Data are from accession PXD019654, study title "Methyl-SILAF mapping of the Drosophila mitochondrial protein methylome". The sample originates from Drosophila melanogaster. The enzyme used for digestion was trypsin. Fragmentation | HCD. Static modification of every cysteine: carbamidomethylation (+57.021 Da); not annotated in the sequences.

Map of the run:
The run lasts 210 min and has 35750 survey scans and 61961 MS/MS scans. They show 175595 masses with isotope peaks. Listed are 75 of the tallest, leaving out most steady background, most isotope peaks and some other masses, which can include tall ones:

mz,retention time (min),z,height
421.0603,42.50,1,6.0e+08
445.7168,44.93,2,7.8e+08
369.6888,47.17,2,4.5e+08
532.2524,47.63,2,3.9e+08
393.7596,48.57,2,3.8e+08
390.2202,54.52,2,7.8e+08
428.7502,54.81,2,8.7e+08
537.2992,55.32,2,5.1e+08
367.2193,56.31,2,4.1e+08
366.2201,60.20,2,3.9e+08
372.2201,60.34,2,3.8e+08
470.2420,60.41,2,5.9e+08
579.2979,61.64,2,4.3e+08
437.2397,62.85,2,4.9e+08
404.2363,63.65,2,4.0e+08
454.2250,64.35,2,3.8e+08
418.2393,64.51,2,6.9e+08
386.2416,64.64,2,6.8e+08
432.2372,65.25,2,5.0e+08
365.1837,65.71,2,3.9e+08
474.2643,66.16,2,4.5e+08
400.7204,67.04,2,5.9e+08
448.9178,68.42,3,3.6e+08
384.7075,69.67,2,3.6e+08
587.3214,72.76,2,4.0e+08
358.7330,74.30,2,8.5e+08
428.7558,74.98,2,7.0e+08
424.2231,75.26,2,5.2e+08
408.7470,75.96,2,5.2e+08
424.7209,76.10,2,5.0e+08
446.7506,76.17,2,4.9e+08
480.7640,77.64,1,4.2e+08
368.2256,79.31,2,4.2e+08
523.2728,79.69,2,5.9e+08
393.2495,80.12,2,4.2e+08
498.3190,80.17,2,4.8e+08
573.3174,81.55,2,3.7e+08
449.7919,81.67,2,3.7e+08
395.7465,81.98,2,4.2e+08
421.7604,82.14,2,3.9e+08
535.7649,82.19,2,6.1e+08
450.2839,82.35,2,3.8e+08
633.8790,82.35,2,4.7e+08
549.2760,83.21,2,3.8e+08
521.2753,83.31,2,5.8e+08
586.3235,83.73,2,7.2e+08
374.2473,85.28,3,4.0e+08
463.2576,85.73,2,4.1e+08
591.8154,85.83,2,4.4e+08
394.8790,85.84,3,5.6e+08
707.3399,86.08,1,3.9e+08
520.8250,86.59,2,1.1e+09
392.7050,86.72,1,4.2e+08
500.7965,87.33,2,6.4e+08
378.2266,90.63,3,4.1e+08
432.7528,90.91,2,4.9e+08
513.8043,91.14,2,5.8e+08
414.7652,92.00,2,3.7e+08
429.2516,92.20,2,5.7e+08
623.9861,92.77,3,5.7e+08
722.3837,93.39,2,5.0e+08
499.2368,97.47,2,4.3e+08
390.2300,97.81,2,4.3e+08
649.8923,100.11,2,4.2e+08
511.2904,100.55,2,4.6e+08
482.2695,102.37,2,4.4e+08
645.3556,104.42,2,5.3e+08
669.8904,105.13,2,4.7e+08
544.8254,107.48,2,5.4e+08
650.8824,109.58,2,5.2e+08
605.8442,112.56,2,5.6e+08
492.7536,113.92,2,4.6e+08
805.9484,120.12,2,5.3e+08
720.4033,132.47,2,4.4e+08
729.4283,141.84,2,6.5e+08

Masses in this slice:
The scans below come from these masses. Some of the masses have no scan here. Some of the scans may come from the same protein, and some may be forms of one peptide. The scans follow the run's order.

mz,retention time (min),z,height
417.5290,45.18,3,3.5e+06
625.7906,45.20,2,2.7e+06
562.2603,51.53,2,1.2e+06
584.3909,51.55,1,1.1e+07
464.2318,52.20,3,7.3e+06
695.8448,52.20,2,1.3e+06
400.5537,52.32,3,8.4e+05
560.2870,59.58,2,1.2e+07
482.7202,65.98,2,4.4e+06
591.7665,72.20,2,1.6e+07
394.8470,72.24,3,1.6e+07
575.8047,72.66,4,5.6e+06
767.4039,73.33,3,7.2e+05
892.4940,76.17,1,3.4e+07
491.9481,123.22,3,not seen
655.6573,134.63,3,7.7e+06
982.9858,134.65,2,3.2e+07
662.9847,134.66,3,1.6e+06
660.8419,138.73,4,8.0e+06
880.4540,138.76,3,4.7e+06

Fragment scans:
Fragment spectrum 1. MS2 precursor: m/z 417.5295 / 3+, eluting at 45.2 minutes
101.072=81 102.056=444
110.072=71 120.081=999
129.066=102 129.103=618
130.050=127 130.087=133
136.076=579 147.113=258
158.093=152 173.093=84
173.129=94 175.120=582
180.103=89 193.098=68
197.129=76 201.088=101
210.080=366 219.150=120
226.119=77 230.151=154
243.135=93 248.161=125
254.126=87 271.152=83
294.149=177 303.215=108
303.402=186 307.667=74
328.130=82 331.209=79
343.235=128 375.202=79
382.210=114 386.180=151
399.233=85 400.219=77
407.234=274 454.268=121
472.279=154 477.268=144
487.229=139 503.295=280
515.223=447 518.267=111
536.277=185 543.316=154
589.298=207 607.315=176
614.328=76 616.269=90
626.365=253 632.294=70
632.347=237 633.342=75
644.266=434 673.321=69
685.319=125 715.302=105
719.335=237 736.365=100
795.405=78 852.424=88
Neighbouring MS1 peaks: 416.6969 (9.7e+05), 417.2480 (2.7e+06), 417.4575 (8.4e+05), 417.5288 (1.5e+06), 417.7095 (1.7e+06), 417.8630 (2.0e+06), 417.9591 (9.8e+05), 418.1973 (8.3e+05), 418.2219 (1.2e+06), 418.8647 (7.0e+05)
Suggested sequence: NRDEEAELM[+15.9949]K
Confidence in the match: 99%
Annotation:
101.072=81[unassigned] 102.056=444[imm E]
110.072=71[unassigned] 120.081=999[unassigned]
129.066=102[unassigned] 129.103=618[y1-H2O]
130.050=127[unassigned] 130.087=133[y1-NH3]
136.076=579[unassigned] 147.113=258[y1]
158.093=152[unassigned] 173.093=84[unassigned]
173.129=94[unassigned] 175.120=582[unassigned]
180.103=89[unassigned] 193.098=68[unassigned]
197.129=76[unassigned] 201.088=101[unassigned]
210.080=366[unassigned] 219.150=120[unassigned]
226.119=77[unassigned] 230.151=154[y2-CH4SO]
243.135=93[unassigned] 248.161=125[unassigned]
254.126=87[b2-NH3] 271.152=83[b2]
294.149=177[y2] 303.215=108[unassigned]
303.402=186[unassigned] 307.667=74[unassigned]
328.130=82[unassigned] 331.209=79[unassigned]
343.235=128[y3-CH4SO] 375.202=79[unassigned]
382.210=114[unassigned] 386.180=151[b3]
399.233=85[unassigned] 400.219=77[unassigned]
407.234=274[y3] 454.268=121[unassigned]
472.279=154[y4-CH4SO] 477.268=144[unassigned]
487.229=139[a4] 503.295=280[unassigned]
515.223=447[b4] 518.267=111[y4-H2O]
536.277=185[y4] 543.316=154[y5-CH4SO]
589.298=207[y5-H2O] 607.315=176[y5]
614.328=76[unassigned] 616.269=90[a5]
626.365=253[unassigned] 632.294=70[unassigned]
632.347=237[unassigned] 633.342=75[unassigned]
644.266=434[b5] 673.321=69[unassigned]
685.319=125[unassigned] 715.302=105[b6]
719.335=237[y6-NH3] 736.365=100[unassigned]
795.405=78[unassigned] 852.424=88[unassigned]

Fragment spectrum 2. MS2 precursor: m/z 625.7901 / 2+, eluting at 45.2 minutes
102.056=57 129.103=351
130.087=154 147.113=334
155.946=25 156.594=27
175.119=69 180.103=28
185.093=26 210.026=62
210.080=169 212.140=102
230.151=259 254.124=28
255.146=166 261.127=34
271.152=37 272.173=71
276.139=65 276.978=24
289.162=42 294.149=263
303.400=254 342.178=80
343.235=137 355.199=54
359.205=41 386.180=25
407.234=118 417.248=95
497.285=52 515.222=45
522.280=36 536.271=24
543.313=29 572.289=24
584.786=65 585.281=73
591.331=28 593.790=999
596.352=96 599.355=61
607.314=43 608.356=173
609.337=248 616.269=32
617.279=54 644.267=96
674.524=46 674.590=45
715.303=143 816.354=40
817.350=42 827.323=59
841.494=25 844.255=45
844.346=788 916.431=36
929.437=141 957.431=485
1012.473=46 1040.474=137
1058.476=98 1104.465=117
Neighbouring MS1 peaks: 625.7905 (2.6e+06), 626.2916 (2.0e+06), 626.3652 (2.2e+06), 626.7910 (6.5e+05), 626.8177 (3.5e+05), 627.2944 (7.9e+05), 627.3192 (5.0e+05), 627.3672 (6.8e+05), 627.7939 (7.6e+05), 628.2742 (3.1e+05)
Same neutral mass as scan 1, in a different charge state and at about the same time. The peaks in common include scan 1's b4, b5, b6, y1, y2, y3, y4 and y5.
Suggested sequence: NRDEEAELM[+15.9949]K
Confidence in the match: 99%
Annotation:
102.056=57[imm E] 129.103=351[y1-H2O]
130.087=154[y1-NH3] 147.113=334[y1]
155.946=25[unassigned] 156.594=27[unassigned]
175.119=69[unassigned] 180.103=28[unassigned]
185.093=26[unassigned] 210.026=62[unassigned]
210.080=169[unassigned] 212.140=102[unassigned]
230.151=259[y2-CH4SO] 254.124=28[b2-NH3]
255.146=166[unassigned] 261.127=34[unassigned]
271.152=37[b2] 272.173=71[unassigned]
276.139=65[y2-H2O] 276.978=24[unassigned]
289.162=42[unassigned] 294.149=263[y2]
303.400=254[unassigned] 342.178=80[unassigned]
343.235=137[y3-CH4SO] 355.199=54[unassigned]
359.205=41[unassigned] 386.180=25[b3]
407.234=118[y3] 417.248=95[unassigned]
497.285=52[unassigned] 515.222=45[b4]
522.280=36[unassigned] 536.271=24[y4]
543.313=29[y5-CH4SO] 572.289=24[unassigned]
584.786=65[unassigned] 585.281=73[unassigned]
591.331=28[unassigned] 593.790=999[prec-CH4SO++]
596.352=96[unassigned] 599.355=61[unassigned]
607.314=43[y5] 608.356=173[unassigned]
609.337=248[unassigned] 616.269=32[a5]
617.279=54[prec-NH3++] 644.267=96[b5]
674.524=46[unassigned] 674.590=45[unassigned]
715.303=143[b6] 816.354=40[a7]
817.350=42[a7 isotope] 827.323=59[b7-NH3]
841.494=25[unassigned] 844.255=45[unassigned]
844.346=788[b7] 916.431=36[y8-CH4SO]
929.437=141[a8] 957.431=485[b8]
1012.473=46[unassigned] 1040.474=137[b9-CH4SO]
1058.476=98[unassigned] 1104.465=117[b9]

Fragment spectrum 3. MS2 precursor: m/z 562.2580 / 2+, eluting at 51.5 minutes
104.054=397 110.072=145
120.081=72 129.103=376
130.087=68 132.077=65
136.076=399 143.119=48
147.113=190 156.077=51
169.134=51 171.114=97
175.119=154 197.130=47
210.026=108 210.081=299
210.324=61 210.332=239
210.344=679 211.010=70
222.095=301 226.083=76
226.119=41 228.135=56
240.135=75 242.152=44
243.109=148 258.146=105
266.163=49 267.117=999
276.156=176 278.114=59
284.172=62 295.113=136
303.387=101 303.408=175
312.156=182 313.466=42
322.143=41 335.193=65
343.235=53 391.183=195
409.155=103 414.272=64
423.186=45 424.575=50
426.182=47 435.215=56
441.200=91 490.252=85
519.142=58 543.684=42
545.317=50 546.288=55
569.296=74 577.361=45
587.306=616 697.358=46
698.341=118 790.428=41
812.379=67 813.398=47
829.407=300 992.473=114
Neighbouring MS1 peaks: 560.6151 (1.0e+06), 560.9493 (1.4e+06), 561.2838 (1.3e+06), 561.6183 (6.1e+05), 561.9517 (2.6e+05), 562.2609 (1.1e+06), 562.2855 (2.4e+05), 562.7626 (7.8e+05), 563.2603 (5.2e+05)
Suggested sequence: MYNQPVDEK
Confidence in the match: 90%
Annotation:
104.054=397[imm M] 110.072=145[unassigned]
120.081=72[unassigned] 129.103=376[y1-H2O]
130.087=68[y1-NH3] 132.077=65[unassigned]
136.076=399[imm Y] 143.119=48[unassigned]
147.113=190[y1] 156.077=51[unassigned]
169.134=51[internal-PV-CO] 171.114=97[unassigned]
175.119=154[unassigned] 197.130=47[internal-PV]
210.026=108[unassigned] 210.081=299[unassigned]
210.324=61[unassigned] 210.332=239[unassigned]
210.344=679[unassigned] 211.010=70[unassigned]
222.095=301[unassigned] 226.083=76[unassigned]
226.119=41[internal-QP] 228.135=56[unassigned]
240.135=75[unassigned] 242.152=44[unassigned]
243.109=148[internal-NQ] 258.146=105[y2-H2O]
266.163=49[unassigned] 267.117=999[a2]
276.156=176[y2] 278.114=59[internal-YN]
284.172=62[unassigned] 295.113=136[b2]
303.387=101[unassigned] 303.408=175[unassigned]
312.156=182[internal-PVD] 313.466=42[unassigned]
322.143=41[unassigned] 335.193=65[unassigned]
343.235=53[unassigned] 391.183=195[y3]
409.155=103[b3] 414.272=64[unassigned]
423.186=45[unassigned] 424.575=50[unassigned]
426.182=47[unassigned] 435.215=56[unassigned]
441.200=91[internal-PVDE] 490.252=85[y4]
519.142=58[unassigned] 543.684=42[unassigned]
545.317=50[unassigned] 546.288=55[unassigned]
569.296=74[y5-H2O] 577.361=45[unassigned]
587.306=616[y5] 697.358=46[y6-H2O]
698.341=118[y6-NH3] 790.428=41[unassigned]
812.379=67[y7-NH3] 813.398=47[unassigned]
829.407=300[y7] 992.473=114[y8]

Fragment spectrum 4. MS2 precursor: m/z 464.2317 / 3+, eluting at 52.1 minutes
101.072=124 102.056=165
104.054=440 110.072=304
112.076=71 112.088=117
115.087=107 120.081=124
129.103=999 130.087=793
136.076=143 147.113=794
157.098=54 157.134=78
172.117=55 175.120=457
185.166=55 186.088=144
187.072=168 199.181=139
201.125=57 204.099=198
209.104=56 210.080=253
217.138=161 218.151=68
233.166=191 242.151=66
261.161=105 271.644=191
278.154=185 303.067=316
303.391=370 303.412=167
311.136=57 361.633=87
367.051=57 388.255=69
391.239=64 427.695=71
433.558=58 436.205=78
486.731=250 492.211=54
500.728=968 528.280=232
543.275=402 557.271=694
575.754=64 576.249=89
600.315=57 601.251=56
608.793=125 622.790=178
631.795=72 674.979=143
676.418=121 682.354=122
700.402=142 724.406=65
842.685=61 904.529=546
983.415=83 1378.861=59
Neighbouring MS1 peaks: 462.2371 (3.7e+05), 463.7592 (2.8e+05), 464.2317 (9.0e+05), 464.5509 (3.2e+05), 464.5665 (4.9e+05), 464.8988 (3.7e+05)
Suggested sequence: RNRDEEAELMK
Confidence in the match: 99%
Annotation:
101.072=124[unassigned] 102.056=165[imm E]
104.054=440[imm M] 110.072=304[unassigned]
112.076=71[unassigned] 112.088=117[imm R-NH3]
115.087=107[unassigned] 120.081=124[unassigned]
129.103=999[y1-H2O] 130.087=793[y1-NH3]
136.076=143[unassigned] 147.113=794[y1]
157.098=54[unassigned] 157.134=78[unassigned]
172.117=55[unassigned] 175.120=457[unassigned]
185.166=55[unassigned] 186.088=144[unassigned]
187.072=168[unassigned] 199.181=139[unassigned]
201.125=57[unassigned] 204.099=198[unassigned]
209.104=56[unassigned] 210.080=253[unassigned]
217.138=161[unassigned] 218.151=68[unassigned]
233.166=191[unassigned] 242.151=66[unassigned]
261.161=105[unassigned] 271.644=191[b4++]
278.154=185[y2] 303.067=316[unassigned]
303.391=370[unassigned] 303.412=167[unassigned]
311.136=57[unassigned] 361.633=87[unassigned]
367.051=57[unassigned] 388.255=69[unassigned]
391.239=64[y3] 427.695=71[b7-NH3++]
433.558=58[unassigned] 436.205=78[b7++]
486.731=250[unassigned] 492.211=54[b8-NH3++]
500.728=968[b8++] 528.280=232[unassigned]
543.275=402[unassigned] 557.271=694[b9++]
575.754=64[unassigned] 576.249=89[unassigned]
600.315=57[unassigned] 601.251=56[unassigned]
608.793=125[y10-H2O++] 622.790=178[b10++]
631.795=72[unassigned] 674.979=143[unassigned]
676.418=121[unassigned] 682.354=122[unassigned]
700.402=142[unassigned] 724.406=65[unassigned]
842.685=61[unassigned] 904.529=546[unassigned]
983.415=83[b8-NH3] 1378.861=59[unassigned]

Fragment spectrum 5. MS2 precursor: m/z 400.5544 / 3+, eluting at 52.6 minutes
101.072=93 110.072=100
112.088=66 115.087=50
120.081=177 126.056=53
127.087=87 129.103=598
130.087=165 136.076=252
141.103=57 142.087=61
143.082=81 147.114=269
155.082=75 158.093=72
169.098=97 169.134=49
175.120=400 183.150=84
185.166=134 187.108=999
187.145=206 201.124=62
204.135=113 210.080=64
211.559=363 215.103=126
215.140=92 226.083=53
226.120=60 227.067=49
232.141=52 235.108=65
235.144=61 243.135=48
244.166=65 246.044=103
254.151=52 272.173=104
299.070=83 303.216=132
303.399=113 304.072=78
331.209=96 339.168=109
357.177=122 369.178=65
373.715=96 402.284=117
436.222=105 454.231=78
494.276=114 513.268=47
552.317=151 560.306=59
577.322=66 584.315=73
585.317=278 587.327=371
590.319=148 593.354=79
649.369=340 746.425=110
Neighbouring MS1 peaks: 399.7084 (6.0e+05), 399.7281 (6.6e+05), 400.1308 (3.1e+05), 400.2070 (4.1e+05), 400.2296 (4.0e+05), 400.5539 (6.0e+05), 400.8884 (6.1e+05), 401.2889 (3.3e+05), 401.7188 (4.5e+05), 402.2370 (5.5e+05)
Suggested sequence: QDLPPPGGYKK
Confidence in the match: 99%
Annotation:
101.072=93[a1] 110.072=100[unassigned]
112.088=66[unassigned] 115.087=50[unassigned]
120.081=177[unassigned] 126.056=53[unassigned]
127.087=87[unassigned] 129.103=598[y1-H2O]
130.087=165[y1-NH3] 136.076=252[imm Y]
141.103=57[unassigned] 142.087=61[unassigned]
143.082=81[unassigned] 147.114=269[y1]
155.082=75[unassigned] 158.093=72[unassigned]
169.098=97[unassigned] 169.134=49[unassigned]
175.120=400[unassigned] 183.150=84[unassigned]
185.166=134[unassigned] 187.108=999[unassigned]
187.145=206[unassigned] 201.124=62[unassigned]
204.135=113[unassigned] 210.080=64[unassigned]
211.559=363[unassigned] 215.103=126[unassigned]
215.140=92[unassigned] 226.083=53[b2-H2O]
226.120=60[unassigned] 227.067=49[b2-NH3]
232.141=52[unassigned] 235.108=65[unassigned]
235.144=61[unassigned] 243.135=48[unassigned]
244.166=65[unassigned] 246.044=103[unassigned]
254.151=52[unassigned] 272.173=104[unassigned]
299.070=83[unassigned] 303.216=132[unassigned]
303.399=113[unassigned] 304.072=78[unassigned]
331.209=96[unassigned] 339.168=109[b3-H2O]
357.177=122[b3] 369.178=65[unassigned]
373.715=96[y7++] 402.284=117[unassigned]
436.222=105[b4-H2O] 454.231=78[b4]
494.276=114[unassigned] 513.268=47[unassigned]
552.317=151[y5] 560.306=59[unassigned]
577.322=66[unassigned] 584.315=73[unassigned]
585.317=278[unassigned] 587.327=371[unassigned]
590.319=148[unassigned] 593.354=79[unassigned]
649.369=340[y6] 746.425=110[y7]

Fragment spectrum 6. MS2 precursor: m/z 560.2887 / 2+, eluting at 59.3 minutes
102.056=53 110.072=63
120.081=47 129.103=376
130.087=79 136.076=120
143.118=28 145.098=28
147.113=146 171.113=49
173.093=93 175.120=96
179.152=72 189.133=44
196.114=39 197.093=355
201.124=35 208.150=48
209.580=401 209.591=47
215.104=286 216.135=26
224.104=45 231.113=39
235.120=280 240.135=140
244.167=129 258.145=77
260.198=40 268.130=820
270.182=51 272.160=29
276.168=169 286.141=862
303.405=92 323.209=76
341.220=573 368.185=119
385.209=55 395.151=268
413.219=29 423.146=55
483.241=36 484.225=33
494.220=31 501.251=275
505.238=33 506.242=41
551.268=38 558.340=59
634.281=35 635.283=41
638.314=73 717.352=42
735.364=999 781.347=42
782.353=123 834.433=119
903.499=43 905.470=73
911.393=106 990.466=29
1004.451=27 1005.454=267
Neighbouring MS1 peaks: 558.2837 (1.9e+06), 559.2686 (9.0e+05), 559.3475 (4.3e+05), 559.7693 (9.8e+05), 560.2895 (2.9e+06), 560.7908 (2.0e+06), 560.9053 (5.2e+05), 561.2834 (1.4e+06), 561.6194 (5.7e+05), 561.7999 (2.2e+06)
Suggested sequence: [+42.0106]-ATAVPHCPPK
Confidence in the match: 99%
Annotation:
102.056=53[unassigned] 110.072=63[imm H]
120.081=47[unassigned] 129.103=376[y1-H2O]
130.087=79[y1-NH3] 136.076=120[unassigned]
143.118=28[internal-AV-CO] 145.098=28[internal-TA-CO]
147.113=146[y1] 171.113=49[internal-AV]
173.093=93[internal-TA] 175.120=96[unassigned]
179.152=72[unassigned] 189.133=44[unassigned]
196.114=39[unassigned] 197.093=355[b2-H2O]
201.124=35[unassigned] 208.150=48[unassigned]
209.580=401[unassigned] 209.591=47[unassigned]
215.104=286[b2] 216.135=26[unassigned]
224.104=45[unassigned] 231.113=39[unassigned]
235.120=280[internal-PH] 240.135=140[unassigned]
244.167=129[y2] 258.145=77[a3]
260.198=40[unassigned] 268.130=820[b3-H2O]
270.182=51[unassigned] 272.160=29[internal-TAV]
276.168=169[unassigned] 286.141=862[b3]
303.405=92[unassigned] 323.209=76[y3-H2O]
341.220=573[y3] 368.185=119[y6++]
385.209=55[b4] 395.151=268[internal-PHC]
413.219=29[unassigned] 423.146=55[unassigned]
483.241=36[y4-H2O] 484.225=33[y4-NH3]
494.220=31[internal-VPHC] 501.251=275[y4]
505.238=33[unassigned] 506.242=41[unassigned]
551.268=38[unassigned] 558.340=59[unassigned]
634.281=35[unassigned] 635.283=41[unassigned]
638.314=73[y5] 717.352=42[unassigned]
735.364=999[y6] 781.347=42[unassigned]
782.353=123[unassigned] 834.433=119[y7]
903.499=43[unassigned] 905.470=73[y8]
911.393=106[unassigned] 990.466=29[unassigned]
1004.451=27[unassigned] 1005.454=267[unassigned]

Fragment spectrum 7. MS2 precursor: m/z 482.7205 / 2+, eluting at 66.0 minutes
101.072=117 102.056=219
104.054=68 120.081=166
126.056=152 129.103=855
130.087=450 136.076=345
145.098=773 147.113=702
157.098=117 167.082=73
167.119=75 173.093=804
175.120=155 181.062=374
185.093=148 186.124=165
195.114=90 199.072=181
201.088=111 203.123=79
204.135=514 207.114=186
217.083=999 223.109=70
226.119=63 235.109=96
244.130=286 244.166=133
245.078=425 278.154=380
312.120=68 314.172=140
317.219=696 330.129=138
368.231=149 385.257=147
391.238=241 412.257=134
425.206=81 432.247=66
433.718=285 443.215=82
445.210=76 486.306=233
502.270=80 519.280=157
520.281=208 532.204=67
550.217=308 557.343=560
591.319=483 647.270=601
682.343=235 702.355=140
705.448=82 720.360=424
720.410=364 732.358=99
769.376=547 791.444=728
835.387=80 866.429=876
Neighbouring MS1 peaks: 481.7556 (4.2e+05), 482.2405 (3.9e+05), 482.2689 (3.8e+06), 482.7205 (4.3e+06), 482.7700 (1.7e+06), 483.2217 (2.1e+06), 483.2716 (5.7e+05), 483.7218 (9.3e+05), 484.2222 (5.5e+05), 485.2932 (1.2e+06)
Compared with scan 4, the neutral mass is about 426.25 Da lighter. Shared peaks include that scan's y1, y2 and y3.
Suggested sequence: DEEAELMK
Confidence in the match: 99%
Annotation:
101.072=117[unassigned] 102.056=219[imm E]
104.054=68[imm M] 120.081=166[unassigned]
126.056=152[unassigned] 129.103=855[y1-H2O]
130.087=450[y1-NH3] 136.076=345[unassigned]
145.098=773[unassigned] 147.113=702[y1]
157.098=117[unassigned] 167.082=73[unassigned]
167.119=75[unassigned] 173.093=804[unassigned]
175.120=155[unassigned] 181.062=374[unassigned]
185.093=148[unassigned] 186.124=165[unassigned]
195.114=90[unassigned] 199.072=181[unassigned]
201.088=111[unassigned] 203.123=79[unassigned]
204.135=514[unassigned] 207.114=186[unassigned]
217.083=999[a2] 223.109=70[unassigned]
226.119=63[unassigned] 235.109=96[unassigned]
244.130=286[unassigned] 244.166=133[unassigned]
245.078=425[b2] 278.154=380[y2]
312.120=68[internal-EEA-H2O] 314.172=140[internal-AEL]
317.219=696[unassigned] 330.129=138[internal-EEA]
368.231=149[unassigned] 385.257=147[unassigned]
391.238=241[y3] 412.257=134[unassigned]
425.206=81[y7++] 432.247=66[unassigned]
433.718=285[unassigned] 443.215=82[internal-EAEL]
445.210=76[internal-AELM] 486.306=233[unassigned]
502.270=80[y4-H2O] 519.280=157[unassigned]
520.281=208[y4] 532.204=67[unassigned]
550.217=308[unassigned] 557.343=560[unassigned]
591.319=483[y5] 647.270=601[unassigned]
682.343=235[unassigned] 702.355=140[y6-H2O]
705.448=82[unassigned] 720.360=424[y6]
720.410=364[unassigned] 732.358=99[unassigned]
769.376=547[unassigned] 791.444=728[unassigned]
835.387=80[unassigned] 866.429=876[unassigned]

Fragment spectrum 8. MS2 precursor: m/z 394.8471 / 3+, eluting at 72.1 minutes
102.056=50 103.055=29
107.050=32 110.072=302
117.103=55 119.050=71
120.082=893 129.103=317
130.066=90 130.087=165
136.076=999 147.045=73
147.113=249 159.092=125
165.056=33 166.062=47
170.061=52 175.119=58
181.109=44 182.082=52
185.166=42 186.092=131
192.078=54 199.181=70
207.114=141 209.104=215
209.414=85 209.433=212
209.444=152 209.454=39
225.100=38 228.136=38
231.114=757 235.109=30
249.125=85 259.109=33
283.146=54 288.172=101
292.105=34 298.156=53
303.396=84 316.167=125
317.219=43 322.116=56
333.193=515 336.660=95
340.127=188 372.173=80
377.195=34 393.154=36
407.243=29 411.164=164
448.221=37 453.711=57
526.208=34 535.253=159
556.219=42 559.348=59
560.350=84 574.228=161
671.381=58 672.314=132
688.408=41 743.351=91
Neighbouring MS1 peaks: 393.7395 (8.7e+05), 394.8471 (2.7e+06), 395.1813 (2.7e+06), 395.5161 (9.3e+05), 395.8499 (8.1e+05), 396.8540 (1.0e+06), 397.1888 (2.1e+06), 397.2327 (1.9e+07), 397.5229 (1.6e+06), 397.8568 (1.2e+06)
Suggested sequence: EFYAHSDWK
Confidence in the match: 99%
Annotation:
102.056=50[a1] 103.055=29[unassigned]
107.050=32[unassigned] 110.072=302[imm H]
117.103=55[unassigned] 119.050=71[unassigned]
120.082=893[imm F] 129.103=317[y1-H2O]
130.066=90[unassigned] 130.087=165[y1-NH3]
136.076=999[imm Y] 147.045=73[unassigned]
147.113=249[y1] 159.092=125[imm W]
165.056=33[unassigned] 166.062=47[unassigned]
170.061=52[unassigned] 175.119=58[unassigned]
181.109=44[internal-AH-CO] 182.082=52[unassigned]
185.166=42[unassigned] 186.092=131[unassigned]
192.078=54[unassigned] 199.181=70[unassigned]
207.114=141[internal-YA-CO] 209.104=215[internal-AH]
209.414=85[unassigned] 209.433=212[unassigned]
209.444=152[unassigned] 209.454=39[unassigned]
225.100=38[internal-HS] 228.136=38[unassigned]
231.114=757[unassigned] 235.109=30[internal-YA]
249.125=85[a2] 259.109=33[b2-H2O]
283.146=54[unassigned] 288.172=101[unassigned]
292.105=34[unassigned] 298.156=53[unassigned]
303.396=84[unassigned] 316.167=125[y2-NH3]
317.219=43[unassigned] 322.116=56[internal-HSD-H2O]
333.193=515[y2] 336.660=95[y5++]
340.127=188[internal-HSD] 372.173=80[unassigned]
377.195=34[unassigned] 393.154=36[unassigned]
407.243=29[unassigned] 411.164=164[internal-AHSD]
448.221=37[y3] 453.711=57[y7++]
526.208=34[internal-HSDW] 535.253=159[y4]
556.219=42[unassigned] 559.348=59[unassigned]
560.350=84[unassigned] 574.228=161[unassigned]
671.381=58[unassigned] 672.314=132[y5]
688.408=41[unassigned] 743.351=91[y6]

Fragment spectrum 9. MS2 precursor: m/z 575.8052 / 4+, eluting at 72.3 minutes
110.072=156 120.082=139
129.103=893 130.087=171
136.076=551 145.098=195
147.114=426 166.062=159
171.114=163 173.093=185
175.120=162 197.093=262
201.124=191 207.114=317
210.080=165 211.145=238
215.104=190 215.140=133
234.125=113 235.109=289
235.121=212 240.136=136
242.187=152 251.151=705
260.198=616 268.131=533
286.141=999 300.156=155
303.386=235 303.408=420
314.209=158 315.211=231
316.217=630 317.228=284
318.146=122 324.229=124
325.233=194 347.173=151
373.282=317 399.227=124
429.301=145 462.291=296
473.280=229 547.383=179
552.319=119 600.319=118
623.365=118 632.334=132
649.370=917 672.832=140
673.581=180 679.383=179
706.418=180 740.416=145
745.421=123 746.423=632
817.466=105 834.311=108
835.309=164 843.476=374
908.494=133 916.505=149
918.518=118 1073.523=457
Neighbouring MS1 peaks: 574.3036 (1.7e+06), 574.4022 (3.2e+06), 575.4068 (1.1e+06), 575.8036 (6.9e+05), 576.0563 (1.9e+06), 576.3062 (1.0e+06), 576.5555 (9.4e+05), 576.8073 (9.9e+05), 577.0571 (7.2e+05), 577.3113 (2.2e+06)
Relative to scan 6, this peptide measures about 1180.63 Da heavier. The peaks in common include scan 6's b2, b3 and y1.
Suggested sequence: [+42.0106]-ATAVPHCPPKQDLPPPGGYKK
Confidence in the match: 90%
Annotation:
110.072=156[imm H] 120.082=139[unassigned]
129.103=893[y1-H2O] 130.087=171[y1-NH3]
136.076=551[imm Y] 145.098=195[unassigned]
147.114=426[y1] 166.062=159[unassigned]
171.114=163[unassigned] 173.093=185[unassigned]
175.120=162[unassigned] 197.093=262[b2-H2O]
201.124=191[unassigned] 207.114=317[unassigned]
210.080=165[unassigned] 211.145=238[unassigned]
215.104=190[b2] 215.140=133[unassigned]
234.125=113[unassigned] 235.109=289[unassigned]
235.121=212[unassigned] 240.136=136[unassigned]
242.187=152[unassigned] 251.151=705[unassigned]
260.198=616[unassigned] 268.131=533[b3-H2O]
286.141=999[b3] 300.156=155[unassigned]
303.386=235[unassigned] 303.408=420[unassigned]
314.209=158[unassigned] 315.211=231[unassigned]
316.217=630[unassigned] 317.228=284[unassigned]
318.146=122[unassigned] 324.229=124[unassigned]
325.233=194[unassigned] 347.173=151[unassigned]
373.282=317[unassigned] 399.227=124[unassigned]
429.301=145[unassigned] 462.291=296[unassigned]
473.280=229[unassigned] 547.383=179[unassigned]
552.319=119[y5] 600.319=118[internal-PPGGYK]
623.365=118[unassigned] 632.334=132[unassigned]
649.370=917[y6] 672.832=140[unassigned]
673.581=180[unassigned] 679.383=179[internal-PPKQDL]
706.418=180[unassigned] 740.416=145[unassigned]
745.421=123[unassigned] 746.423=632[y7]
817.466=105[unassigned] 834.311=108[unassigned]
835.309=164[unassigned] 843.476=374[y8]
908.494=133[unassigned] 916.505=149[unassigned]
918.518=118[unassigned] 1073.523=457[unassigned]

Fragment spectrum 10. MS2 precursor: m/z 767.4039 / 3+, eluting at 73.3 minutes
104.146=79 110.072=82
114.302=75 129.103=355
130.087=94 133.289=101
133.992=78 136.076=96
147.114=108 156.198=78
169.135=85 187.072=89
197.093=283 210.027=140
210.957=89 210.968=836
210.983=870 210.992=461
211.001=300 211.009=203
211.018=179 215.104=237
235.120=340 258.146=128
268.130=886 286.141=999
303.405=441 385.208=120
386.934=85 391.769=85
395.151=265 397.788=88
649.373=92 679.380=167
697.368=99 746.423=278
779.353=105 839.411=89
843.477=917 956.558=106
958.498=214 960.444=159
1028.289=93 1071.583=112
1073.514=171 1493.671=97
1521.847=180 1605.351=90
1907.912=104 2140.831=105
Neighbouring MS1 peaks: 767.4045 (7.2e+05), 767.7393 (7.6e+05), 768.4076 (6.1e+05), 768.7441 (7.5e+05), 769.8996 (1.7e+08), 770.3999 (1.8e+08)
Same neutral mass as scan 9, at another charge. Recurring here: that scan's b2, b3, y1, y6, y7 and y8.
Suggested sequence: [+42.0106]-ATAVPHCPPKQDLPPPGGYKK
Confidence in the match: 99%
Annotation:
104.146=79[unassigned] 110.072=82[imm H]
114.302=75[unassigned] 129.103=355[y1-H2O]
130.087=94[y1-NH3] 133.289=101[unassigned]
133.992=78[unassigned] 136.076=96[imm Y]
147.114=108[y1] 156.198=78[unassigned]
169.135=85[unassigned] 187.072=89[unassigned]
197.093=283[b2-H2O] 210.027=140[unassigned]
210.957=89[unassigned] 210.968=836[unassigned]
210.983=870[unassigned] 210.992=461[unassigned]
211.001=300[unassigned] 211.009=203[unassigned]
211.018=179[unassigned] 215.104=237[b2]
235.120=340[internal-PH] 258.146=128[a3]
268.130=886[b3-H2O] 286.141=999[b3]
303.405=441[unassigned] 385.208=120[b4]
386.934=85[unassigned] 391.769=85[unassigned]
395.151=265[internal-PHC] 397.788=88[unassigned]
649.373=92[y6] 679.380=167[internal-PPKQDL]
697.368=99[unassigned] 746.423=278[y7]
779.353=105[b7] 839.411=89[unassigned]
843.477=917[y8] 956.558=106[y9]
958.498=214[y17++] 960.444=159[unassigned]
1028.289=93[unassigned] 1071.583=112[y10]
1073.514=171[unassigned] 1493.671=97[unassigned]
1521.847=180[y14] 1605.351=90[unassigned]
1907.912=104[unassigned] 2140.831=105[unassigned]

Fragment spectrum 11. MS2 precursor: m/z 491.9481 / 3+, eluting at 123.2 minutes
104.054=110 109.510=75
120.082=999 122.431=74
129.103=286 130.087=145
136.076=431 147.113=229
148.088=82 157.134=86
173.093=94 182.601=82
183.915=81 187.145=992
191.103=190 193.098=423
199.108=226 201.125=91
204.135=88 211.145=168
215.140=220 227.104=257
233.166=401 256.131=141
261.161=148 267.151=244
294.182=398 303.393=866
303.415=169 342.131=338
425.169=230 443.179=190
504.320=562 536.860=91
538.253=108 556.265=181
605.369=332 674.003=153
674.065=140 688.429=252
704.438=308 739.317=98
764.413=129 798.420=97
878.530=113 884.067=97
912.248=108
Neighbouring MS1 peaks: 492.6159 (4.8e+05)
Suggested sequence: TLPEDTLVTPIFK
Confidence in the match: 99%
Annotation:
104.054=110[unassigned] 109.510=75[unassigned]
120.082=999[imm F] 122.431=74[unassigned]
129.103=286[y1-H2O] 130.087=145[y1-NH3]
136.076=431[unassigned] 147.113=229[y1]
148.088=82[unassigned] 157.134=86[unassigned]
173.093=94[unassigned] 182.601=82[unassigned]
183.915=81[unassigned] 187.145=992[a2]
191.103=190[unassigned] 193.098=423[unassigned]
199.108=226[internal-TP] 201.125=91[internal-VT]
204.135=88[y3++] 211.145=168[internal-LP]
215.140=220[b2] 227.104=257[internal-PE]
233.166=401[internal-IF-CO] 256.131=141[unassigned]
261.161=148[internal-IF] 267.151=244[unassigned]
294.182=398[y2] 303.393=866[unassigned]
303.415=169[unassigned] 342.131=338[internal-PED]
425.169=230[unassigned] 443.179=190[internal-PEDT]
504.320=562[y4] 536.860=91[unassigned]
538.253=108[b5-H2O] 556.265=181[b5]
605.369=332[y5] 674.003=153[unassigned]
674.065=140[unassigned] 688.429=252[unassigned]
704.438=308[y6] 739.317=98[unassigned]
764.413=129[unassigned] 798.420=97[unassigned]
878.530=113[unassigned] 884.067=97[unassigned]
912.248=108[unassigned]

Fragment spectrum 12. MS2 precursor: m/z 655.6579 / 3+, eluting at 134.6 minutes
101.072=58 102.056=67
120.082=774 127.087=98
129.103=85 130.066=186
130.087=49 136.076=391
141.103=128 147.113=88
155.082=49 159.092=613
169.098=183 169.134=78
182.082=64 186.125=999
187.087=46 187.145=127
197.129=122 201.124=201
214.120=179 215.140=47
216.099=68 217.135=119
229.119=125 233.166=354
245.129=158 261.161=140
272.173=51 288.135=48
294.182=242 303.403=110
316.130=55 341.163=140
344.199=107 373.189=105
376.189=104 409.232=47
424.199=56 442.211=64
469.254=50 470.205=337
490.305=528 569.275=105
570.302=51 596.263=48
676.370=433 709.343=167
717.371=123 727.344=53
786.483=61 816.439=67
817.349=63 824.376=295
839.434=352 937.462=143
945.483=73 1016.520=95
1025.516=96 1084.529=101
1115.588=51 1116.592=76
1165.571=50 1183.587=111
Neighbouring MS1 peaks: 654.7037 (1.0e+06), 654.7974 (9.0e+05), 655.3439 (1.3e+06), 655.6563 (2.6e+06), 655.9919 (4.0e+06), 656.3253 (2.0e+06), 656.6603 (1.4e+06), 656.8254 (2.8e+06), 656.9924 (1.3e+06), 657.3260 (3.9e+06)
Suggested sequence: NVPGWEVGTWYGEPVFK
Confidence in the match: 99%
Annotation:
101.072=58[unassigned] 102.056=67[imm E]
120.082=774[imm F] 127.087=98[internal-PG-CO]
129.103=85[y1-H2O] 130.066=186[unassigned]
130.087=49[y1-NH3] 136.076=391[imm Y]
141.103=128[unassigned] 147.113=88[y1]
155.082=49[internal-PG] 159.092=613[imm W]
169.098=183[unassigned] 169.134=78[unassigned]
182.082=64[unassigned] 186.125=999[a2]
187.087=46[unassigned] 187.145=127[unassigned]
197.129=122[y3++] 201.124=201[internal-EV-CO]
214.120=179[b2] 215.140=47[unassigned]
216.099=68[unassigned] 217.135=119[unassigned]
229.119=125[internal-EV] 233.166=354[unassigned]
245.129=158[unassigned] 261.161=140[unassigned]
272.173=51[unassigned] 288.135=48[internal-TW]
294.182=242[y2] 303.403=110[unassigned]
316.130=55[internal-WE] 341.163=140[internal-PGW]
344.199=107[internal-PVF] 373.189=105[unassigned]
376.189=104[unassigned] 409.232=47[unassigned]
424.199=56[unassigned] 442.211=64[unassigned]
469.254=50[unassigned] 470.205=337[internal-PGWE]
490.305=528[y4] 569.275=105[internal-PGWEV]
570.302=51[unassigned] 596.263=48[unassigned]
676.370=433[y6] 709.343=167[unassigned]
717.371=123[unassigned] 727.344=53[unassigned]
786.483=61[unassigned] 816.439=67[unassigned]
817.349=63[unassigned] 824.376=295[unassigned]
839.434=352[y7] 937.462=143[unassigned]
945.483=73[unassigned] 1016.520=95[unassigned]
1025.516=96[y8] 1084.529=101[unassigned]
1115.588=51[unassigned] 1116.592=76[unassigned]
1165.571=50[y10-H2O] 1183.587=111[y10]

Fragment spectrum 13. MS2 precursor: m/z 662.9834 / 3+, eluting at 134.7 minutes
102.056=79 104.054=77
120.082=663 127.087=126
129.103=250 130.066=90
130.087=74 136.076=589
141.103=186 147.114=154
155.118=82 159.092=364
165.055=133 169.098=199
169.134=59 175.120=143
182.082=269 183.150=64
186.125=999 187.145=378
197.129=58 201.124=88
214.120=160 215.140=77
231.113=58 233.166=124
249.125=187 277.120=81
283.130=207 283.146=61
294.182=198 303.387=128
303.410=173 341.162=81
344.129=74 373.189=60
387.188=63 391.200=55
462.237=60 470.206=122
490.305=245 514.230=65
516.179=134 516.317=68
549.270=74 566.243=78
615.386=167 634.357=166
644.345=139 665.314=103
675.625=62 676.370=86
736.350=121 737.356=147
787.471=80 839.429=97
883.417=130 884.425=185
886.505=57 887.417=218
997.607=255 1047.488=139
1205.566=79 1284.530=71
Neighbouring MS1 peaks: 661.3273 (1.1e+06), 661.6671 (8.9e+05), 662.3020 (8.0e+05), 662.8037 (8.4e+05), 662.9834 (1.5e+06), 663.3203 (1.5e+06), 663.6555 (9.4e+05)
Suggested sequence: no peptide assigned

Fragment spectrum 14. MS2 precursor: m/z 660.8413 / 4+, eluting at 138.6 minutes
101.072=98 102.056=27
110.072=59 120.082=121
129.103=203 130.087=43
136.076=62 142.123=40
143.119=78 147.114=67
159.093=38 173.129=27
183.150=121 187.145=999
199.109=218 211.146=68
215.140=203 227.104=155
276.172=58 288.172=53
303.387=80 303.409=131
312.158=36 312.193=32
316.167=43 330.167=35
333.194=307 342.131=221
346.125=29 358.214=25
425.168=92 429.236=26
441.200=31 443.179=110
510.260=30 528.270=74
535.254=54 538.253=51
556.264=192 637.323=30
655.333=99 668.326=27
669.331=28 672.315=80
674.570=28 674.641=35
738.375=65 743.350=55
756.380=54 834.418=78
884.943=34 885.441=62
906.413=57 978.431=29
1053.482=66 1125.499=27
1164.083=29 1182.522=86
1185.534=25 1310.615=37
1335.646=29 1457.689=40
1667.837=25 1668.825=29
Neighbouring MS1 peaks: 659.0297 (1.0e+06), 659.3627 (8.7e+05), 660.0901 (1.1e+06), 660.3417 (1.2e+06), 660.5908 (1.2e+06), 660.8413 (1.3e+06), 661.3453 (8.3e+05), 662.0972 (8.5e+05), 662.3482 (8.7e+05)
Suggested sequence: TLPEDTLVTPIFKEFYAHSDWK isolated at M+3
Confidence in the match: 95%
Annotation:
101.072=98[unassigned] 102.056=27[imm E]
110.072=59[imm H] 120.082=121[imm F]
129.103=203[y1-H2O] 130.087=43[y1-NH3]
136.076=62[imm Y] 142.123=40[unassigned]
143.119=78[unassigned] 147.114=67[y1]
159.093=38[imm W] 173.129=27[unassigned]
183.150=121[internal-LP-CO] 187.145=999[a2]
199.109=218[internal-TP] 211.146=68[internal-LP]
215.140=203[b2] 227.104=155[internal-PE]
276.172=58[internal-FK] 288.172=53[unassigned]
303.387=80[unassigned] 303.409=131[unassigned]
312.158=36[internal-DTL-H2O] 312.193=32[b3]
316.167=43[y2-NH3] 330.167=35[internal-DTL]
333.194=307[y2] 342.131=221[internal-PED]
346.125=29[internal-EDT] 358.214=25[internal-PIF]
425.168=92[unassigned] 429.236=26[internal-DTLV]
441.200=31[unassigned] 443.179=110[internal-PEDT]
510.260=30[unassigned] 528.270=74[a5]
535.254=54[y4] 538.253=51[b5-H2O]
556.264=192[b5] 637.323=30[unassigned]
655.333=99[internal-PEDTLV] 668.326=27[unassigned]
669.331=28[unassigned] 672.315=80[y5]
674.570=28[unassigned] 674.641=35[unassigned]
738.375=65[unassigned] 743.350=55[y6]
756.380=54[unassigned] 834.418=78[y13++]
884.943=34[y14++] 885.441=62[y14++ isotope]
906.413=57[y7] 978.431=29[unassigned]
1053.482=66[y8] 1125.499=27[unassigned]
1164.083=29[unassigned] 1182.522=86[y9]
1185.534=25[unassigned] 1310.615=37[y10]
1335.646=29[unassigned] 1457.689=40[y11]
1667.837=25[y13] 1668.825=29[unassigned]

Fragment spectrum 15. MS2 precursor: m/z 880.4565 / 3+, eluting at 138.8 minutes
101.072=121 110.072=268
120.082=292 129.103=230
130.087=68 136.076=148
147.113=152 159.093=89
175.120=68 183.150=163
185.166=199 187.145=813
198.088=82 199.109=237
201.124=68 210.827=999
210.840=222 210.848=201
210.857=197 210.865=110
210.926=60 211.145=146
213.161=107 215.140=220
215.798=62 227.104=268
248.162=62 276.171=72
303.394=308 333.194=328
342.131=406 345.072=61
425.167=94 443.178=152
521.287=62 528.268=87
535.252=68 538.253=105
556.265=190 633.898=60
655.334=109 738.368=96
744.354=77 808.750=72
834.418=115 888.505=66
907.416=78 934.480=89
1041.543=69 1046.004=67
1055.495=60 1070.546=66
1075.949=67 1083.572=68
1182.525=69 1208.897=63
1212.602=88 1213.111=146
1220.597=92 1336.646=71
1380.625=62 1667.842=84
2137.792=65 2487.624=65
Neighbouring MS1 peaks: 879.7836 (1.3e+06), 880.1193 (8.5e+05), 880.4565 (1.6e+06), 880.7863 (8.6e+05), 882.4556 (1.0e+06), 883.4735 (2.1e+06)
Suggested sequence: TLPEDTLVTPIFKEFYAHSDWK isolated at M+2
Confidence in the match: 90%
Annotation:
101.072=121[unassigned] 110.072=268[imm H]
120.082=292[imm F] 129.103=230[y1-H2O]
130.087=68[y1-NH3] 136.076=148[imm Y]
147.113=152[y1] 159.093=89[imm W]
175.120=68[unassigned] 183.150=163[unassigned]
185.166=199[unassigned] 187.145=813[a2]
198.088=82[unassigned] 199.109=237[unassigned]
201.124=68[unassigned] 210.827=999[unassigned]
210.840=222[unassigned] 210.848=201[unassigned]
210.857=197[unassigned] 210.865=110[unassigned]
210.926=60[unassigned] 211.145=146[unassigned]
213.161=107[unassigned] 215.140=220[b2]
215.798=62[unassigned] 227.104=268[unassigned]
248.162=62[unassigned] 276.171=72[unassigned]
303.394=308[unassigned] 333.194=328[y2]
342.131=406[internal-PED] 345.072=61[unassigned]
425.167=94[unassigned] 443.178=152[internal-PEDT]
521.287=62[unassigned] 528.268=87[a5]
535.252=68[y4] 538.253=105[b5-H2O]
556.265=190[b5] 633.898=60[unassigned]
655.334=109[internal-PEDTLV] 738.368=96[unassigned]
744.354=77[unassigned] 808.750=72[unassigned]
834.418=115[y13++] 888.505=66[unassigned]
907.416=78[unassigned] 934.480=89[y15++]
1041.543=69[y17++] 1046.004=67[unassigned]
1055.495=60[unassigned] 1070.546=66[unassigned]
1075.949=67[unassigned] 1083.572=68[unassigned]
1182.525=69[y9] 1208.897=63[unassigned]
1212.602=88[unassigned] 1213.111=146[unassigned]
1220.597=92[unassigned] 1336.646=71[unassigned]
1380.625=62[unassigned] 1667.842=84[y13]
2137.792=65[unassigned] 2487.624=65[unassigned]

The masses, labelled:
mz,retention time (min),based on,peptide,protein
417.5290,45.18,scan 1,NRDEEAELM[+15.9949]K,ND-B16.6
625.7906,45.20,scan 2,NRDEEAELM[+15.9949]K,ND-B16.6
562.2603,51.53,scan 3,MYNQPVDEK,"Uncharacterized protein, isoform B (A1Z9M0)"
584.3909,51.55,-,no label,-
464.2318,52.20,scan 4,RNRDEEAELMK,ND-B16.6
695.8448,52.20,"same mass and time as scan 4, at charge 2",RNRDEEAELMK,ND-B16.6
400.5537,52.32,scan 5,QDLPPPGGYKK,ND-B16.6
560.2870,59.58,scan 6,[+42.0106]-ATAVPHCPPK,ND-B16.6
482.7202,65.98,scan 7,DEEAELMK,ND-B16.6
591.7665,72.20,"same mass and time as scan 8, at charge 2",EFYAHSDWK,ND-B16.6
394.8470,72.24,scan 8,EFYAHSDWK,ND-B16.6
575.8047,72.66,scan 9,[+42.0106]-ATAVPHCPPKQDLPPPGGYKK,ND-B16.6
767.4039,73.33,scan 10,[+42.0106]-ATAVPHCPPKQDLPPPGGYKK,ND-B16.6
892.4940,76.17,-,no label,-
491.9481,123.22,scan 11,TLPEDTLVTPIFK,ND-B16.6
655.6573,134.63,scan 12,NVPGWEVGTWYGEPVFK,ND-B16.6
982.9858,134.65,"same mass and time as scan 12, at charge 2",NVPGWEVGTWYGEPVFK,ND-B16.6
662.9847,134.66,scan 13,no label,-
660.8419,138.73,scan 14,TLPEDTLVTPIFKEFYAHSDWK isolated at M+3,ND-B16.6
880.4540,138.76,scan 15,TLPEDTLVTPIFKEFYAHSDWK isolated at M+2,ND-B16.6

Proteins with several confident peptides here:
- Scans 1, 2, 4, 5, 6, 7, 8, 9, 10, 11, 12, 14 and 15: 10 peptides of NADH dehydrogenase [ubiquinone] 1 alpha subcomplex subunit 13 (ND-B16.6, Q9W402). These scans cover residues 2-22 and 93-142 of its 154 residues.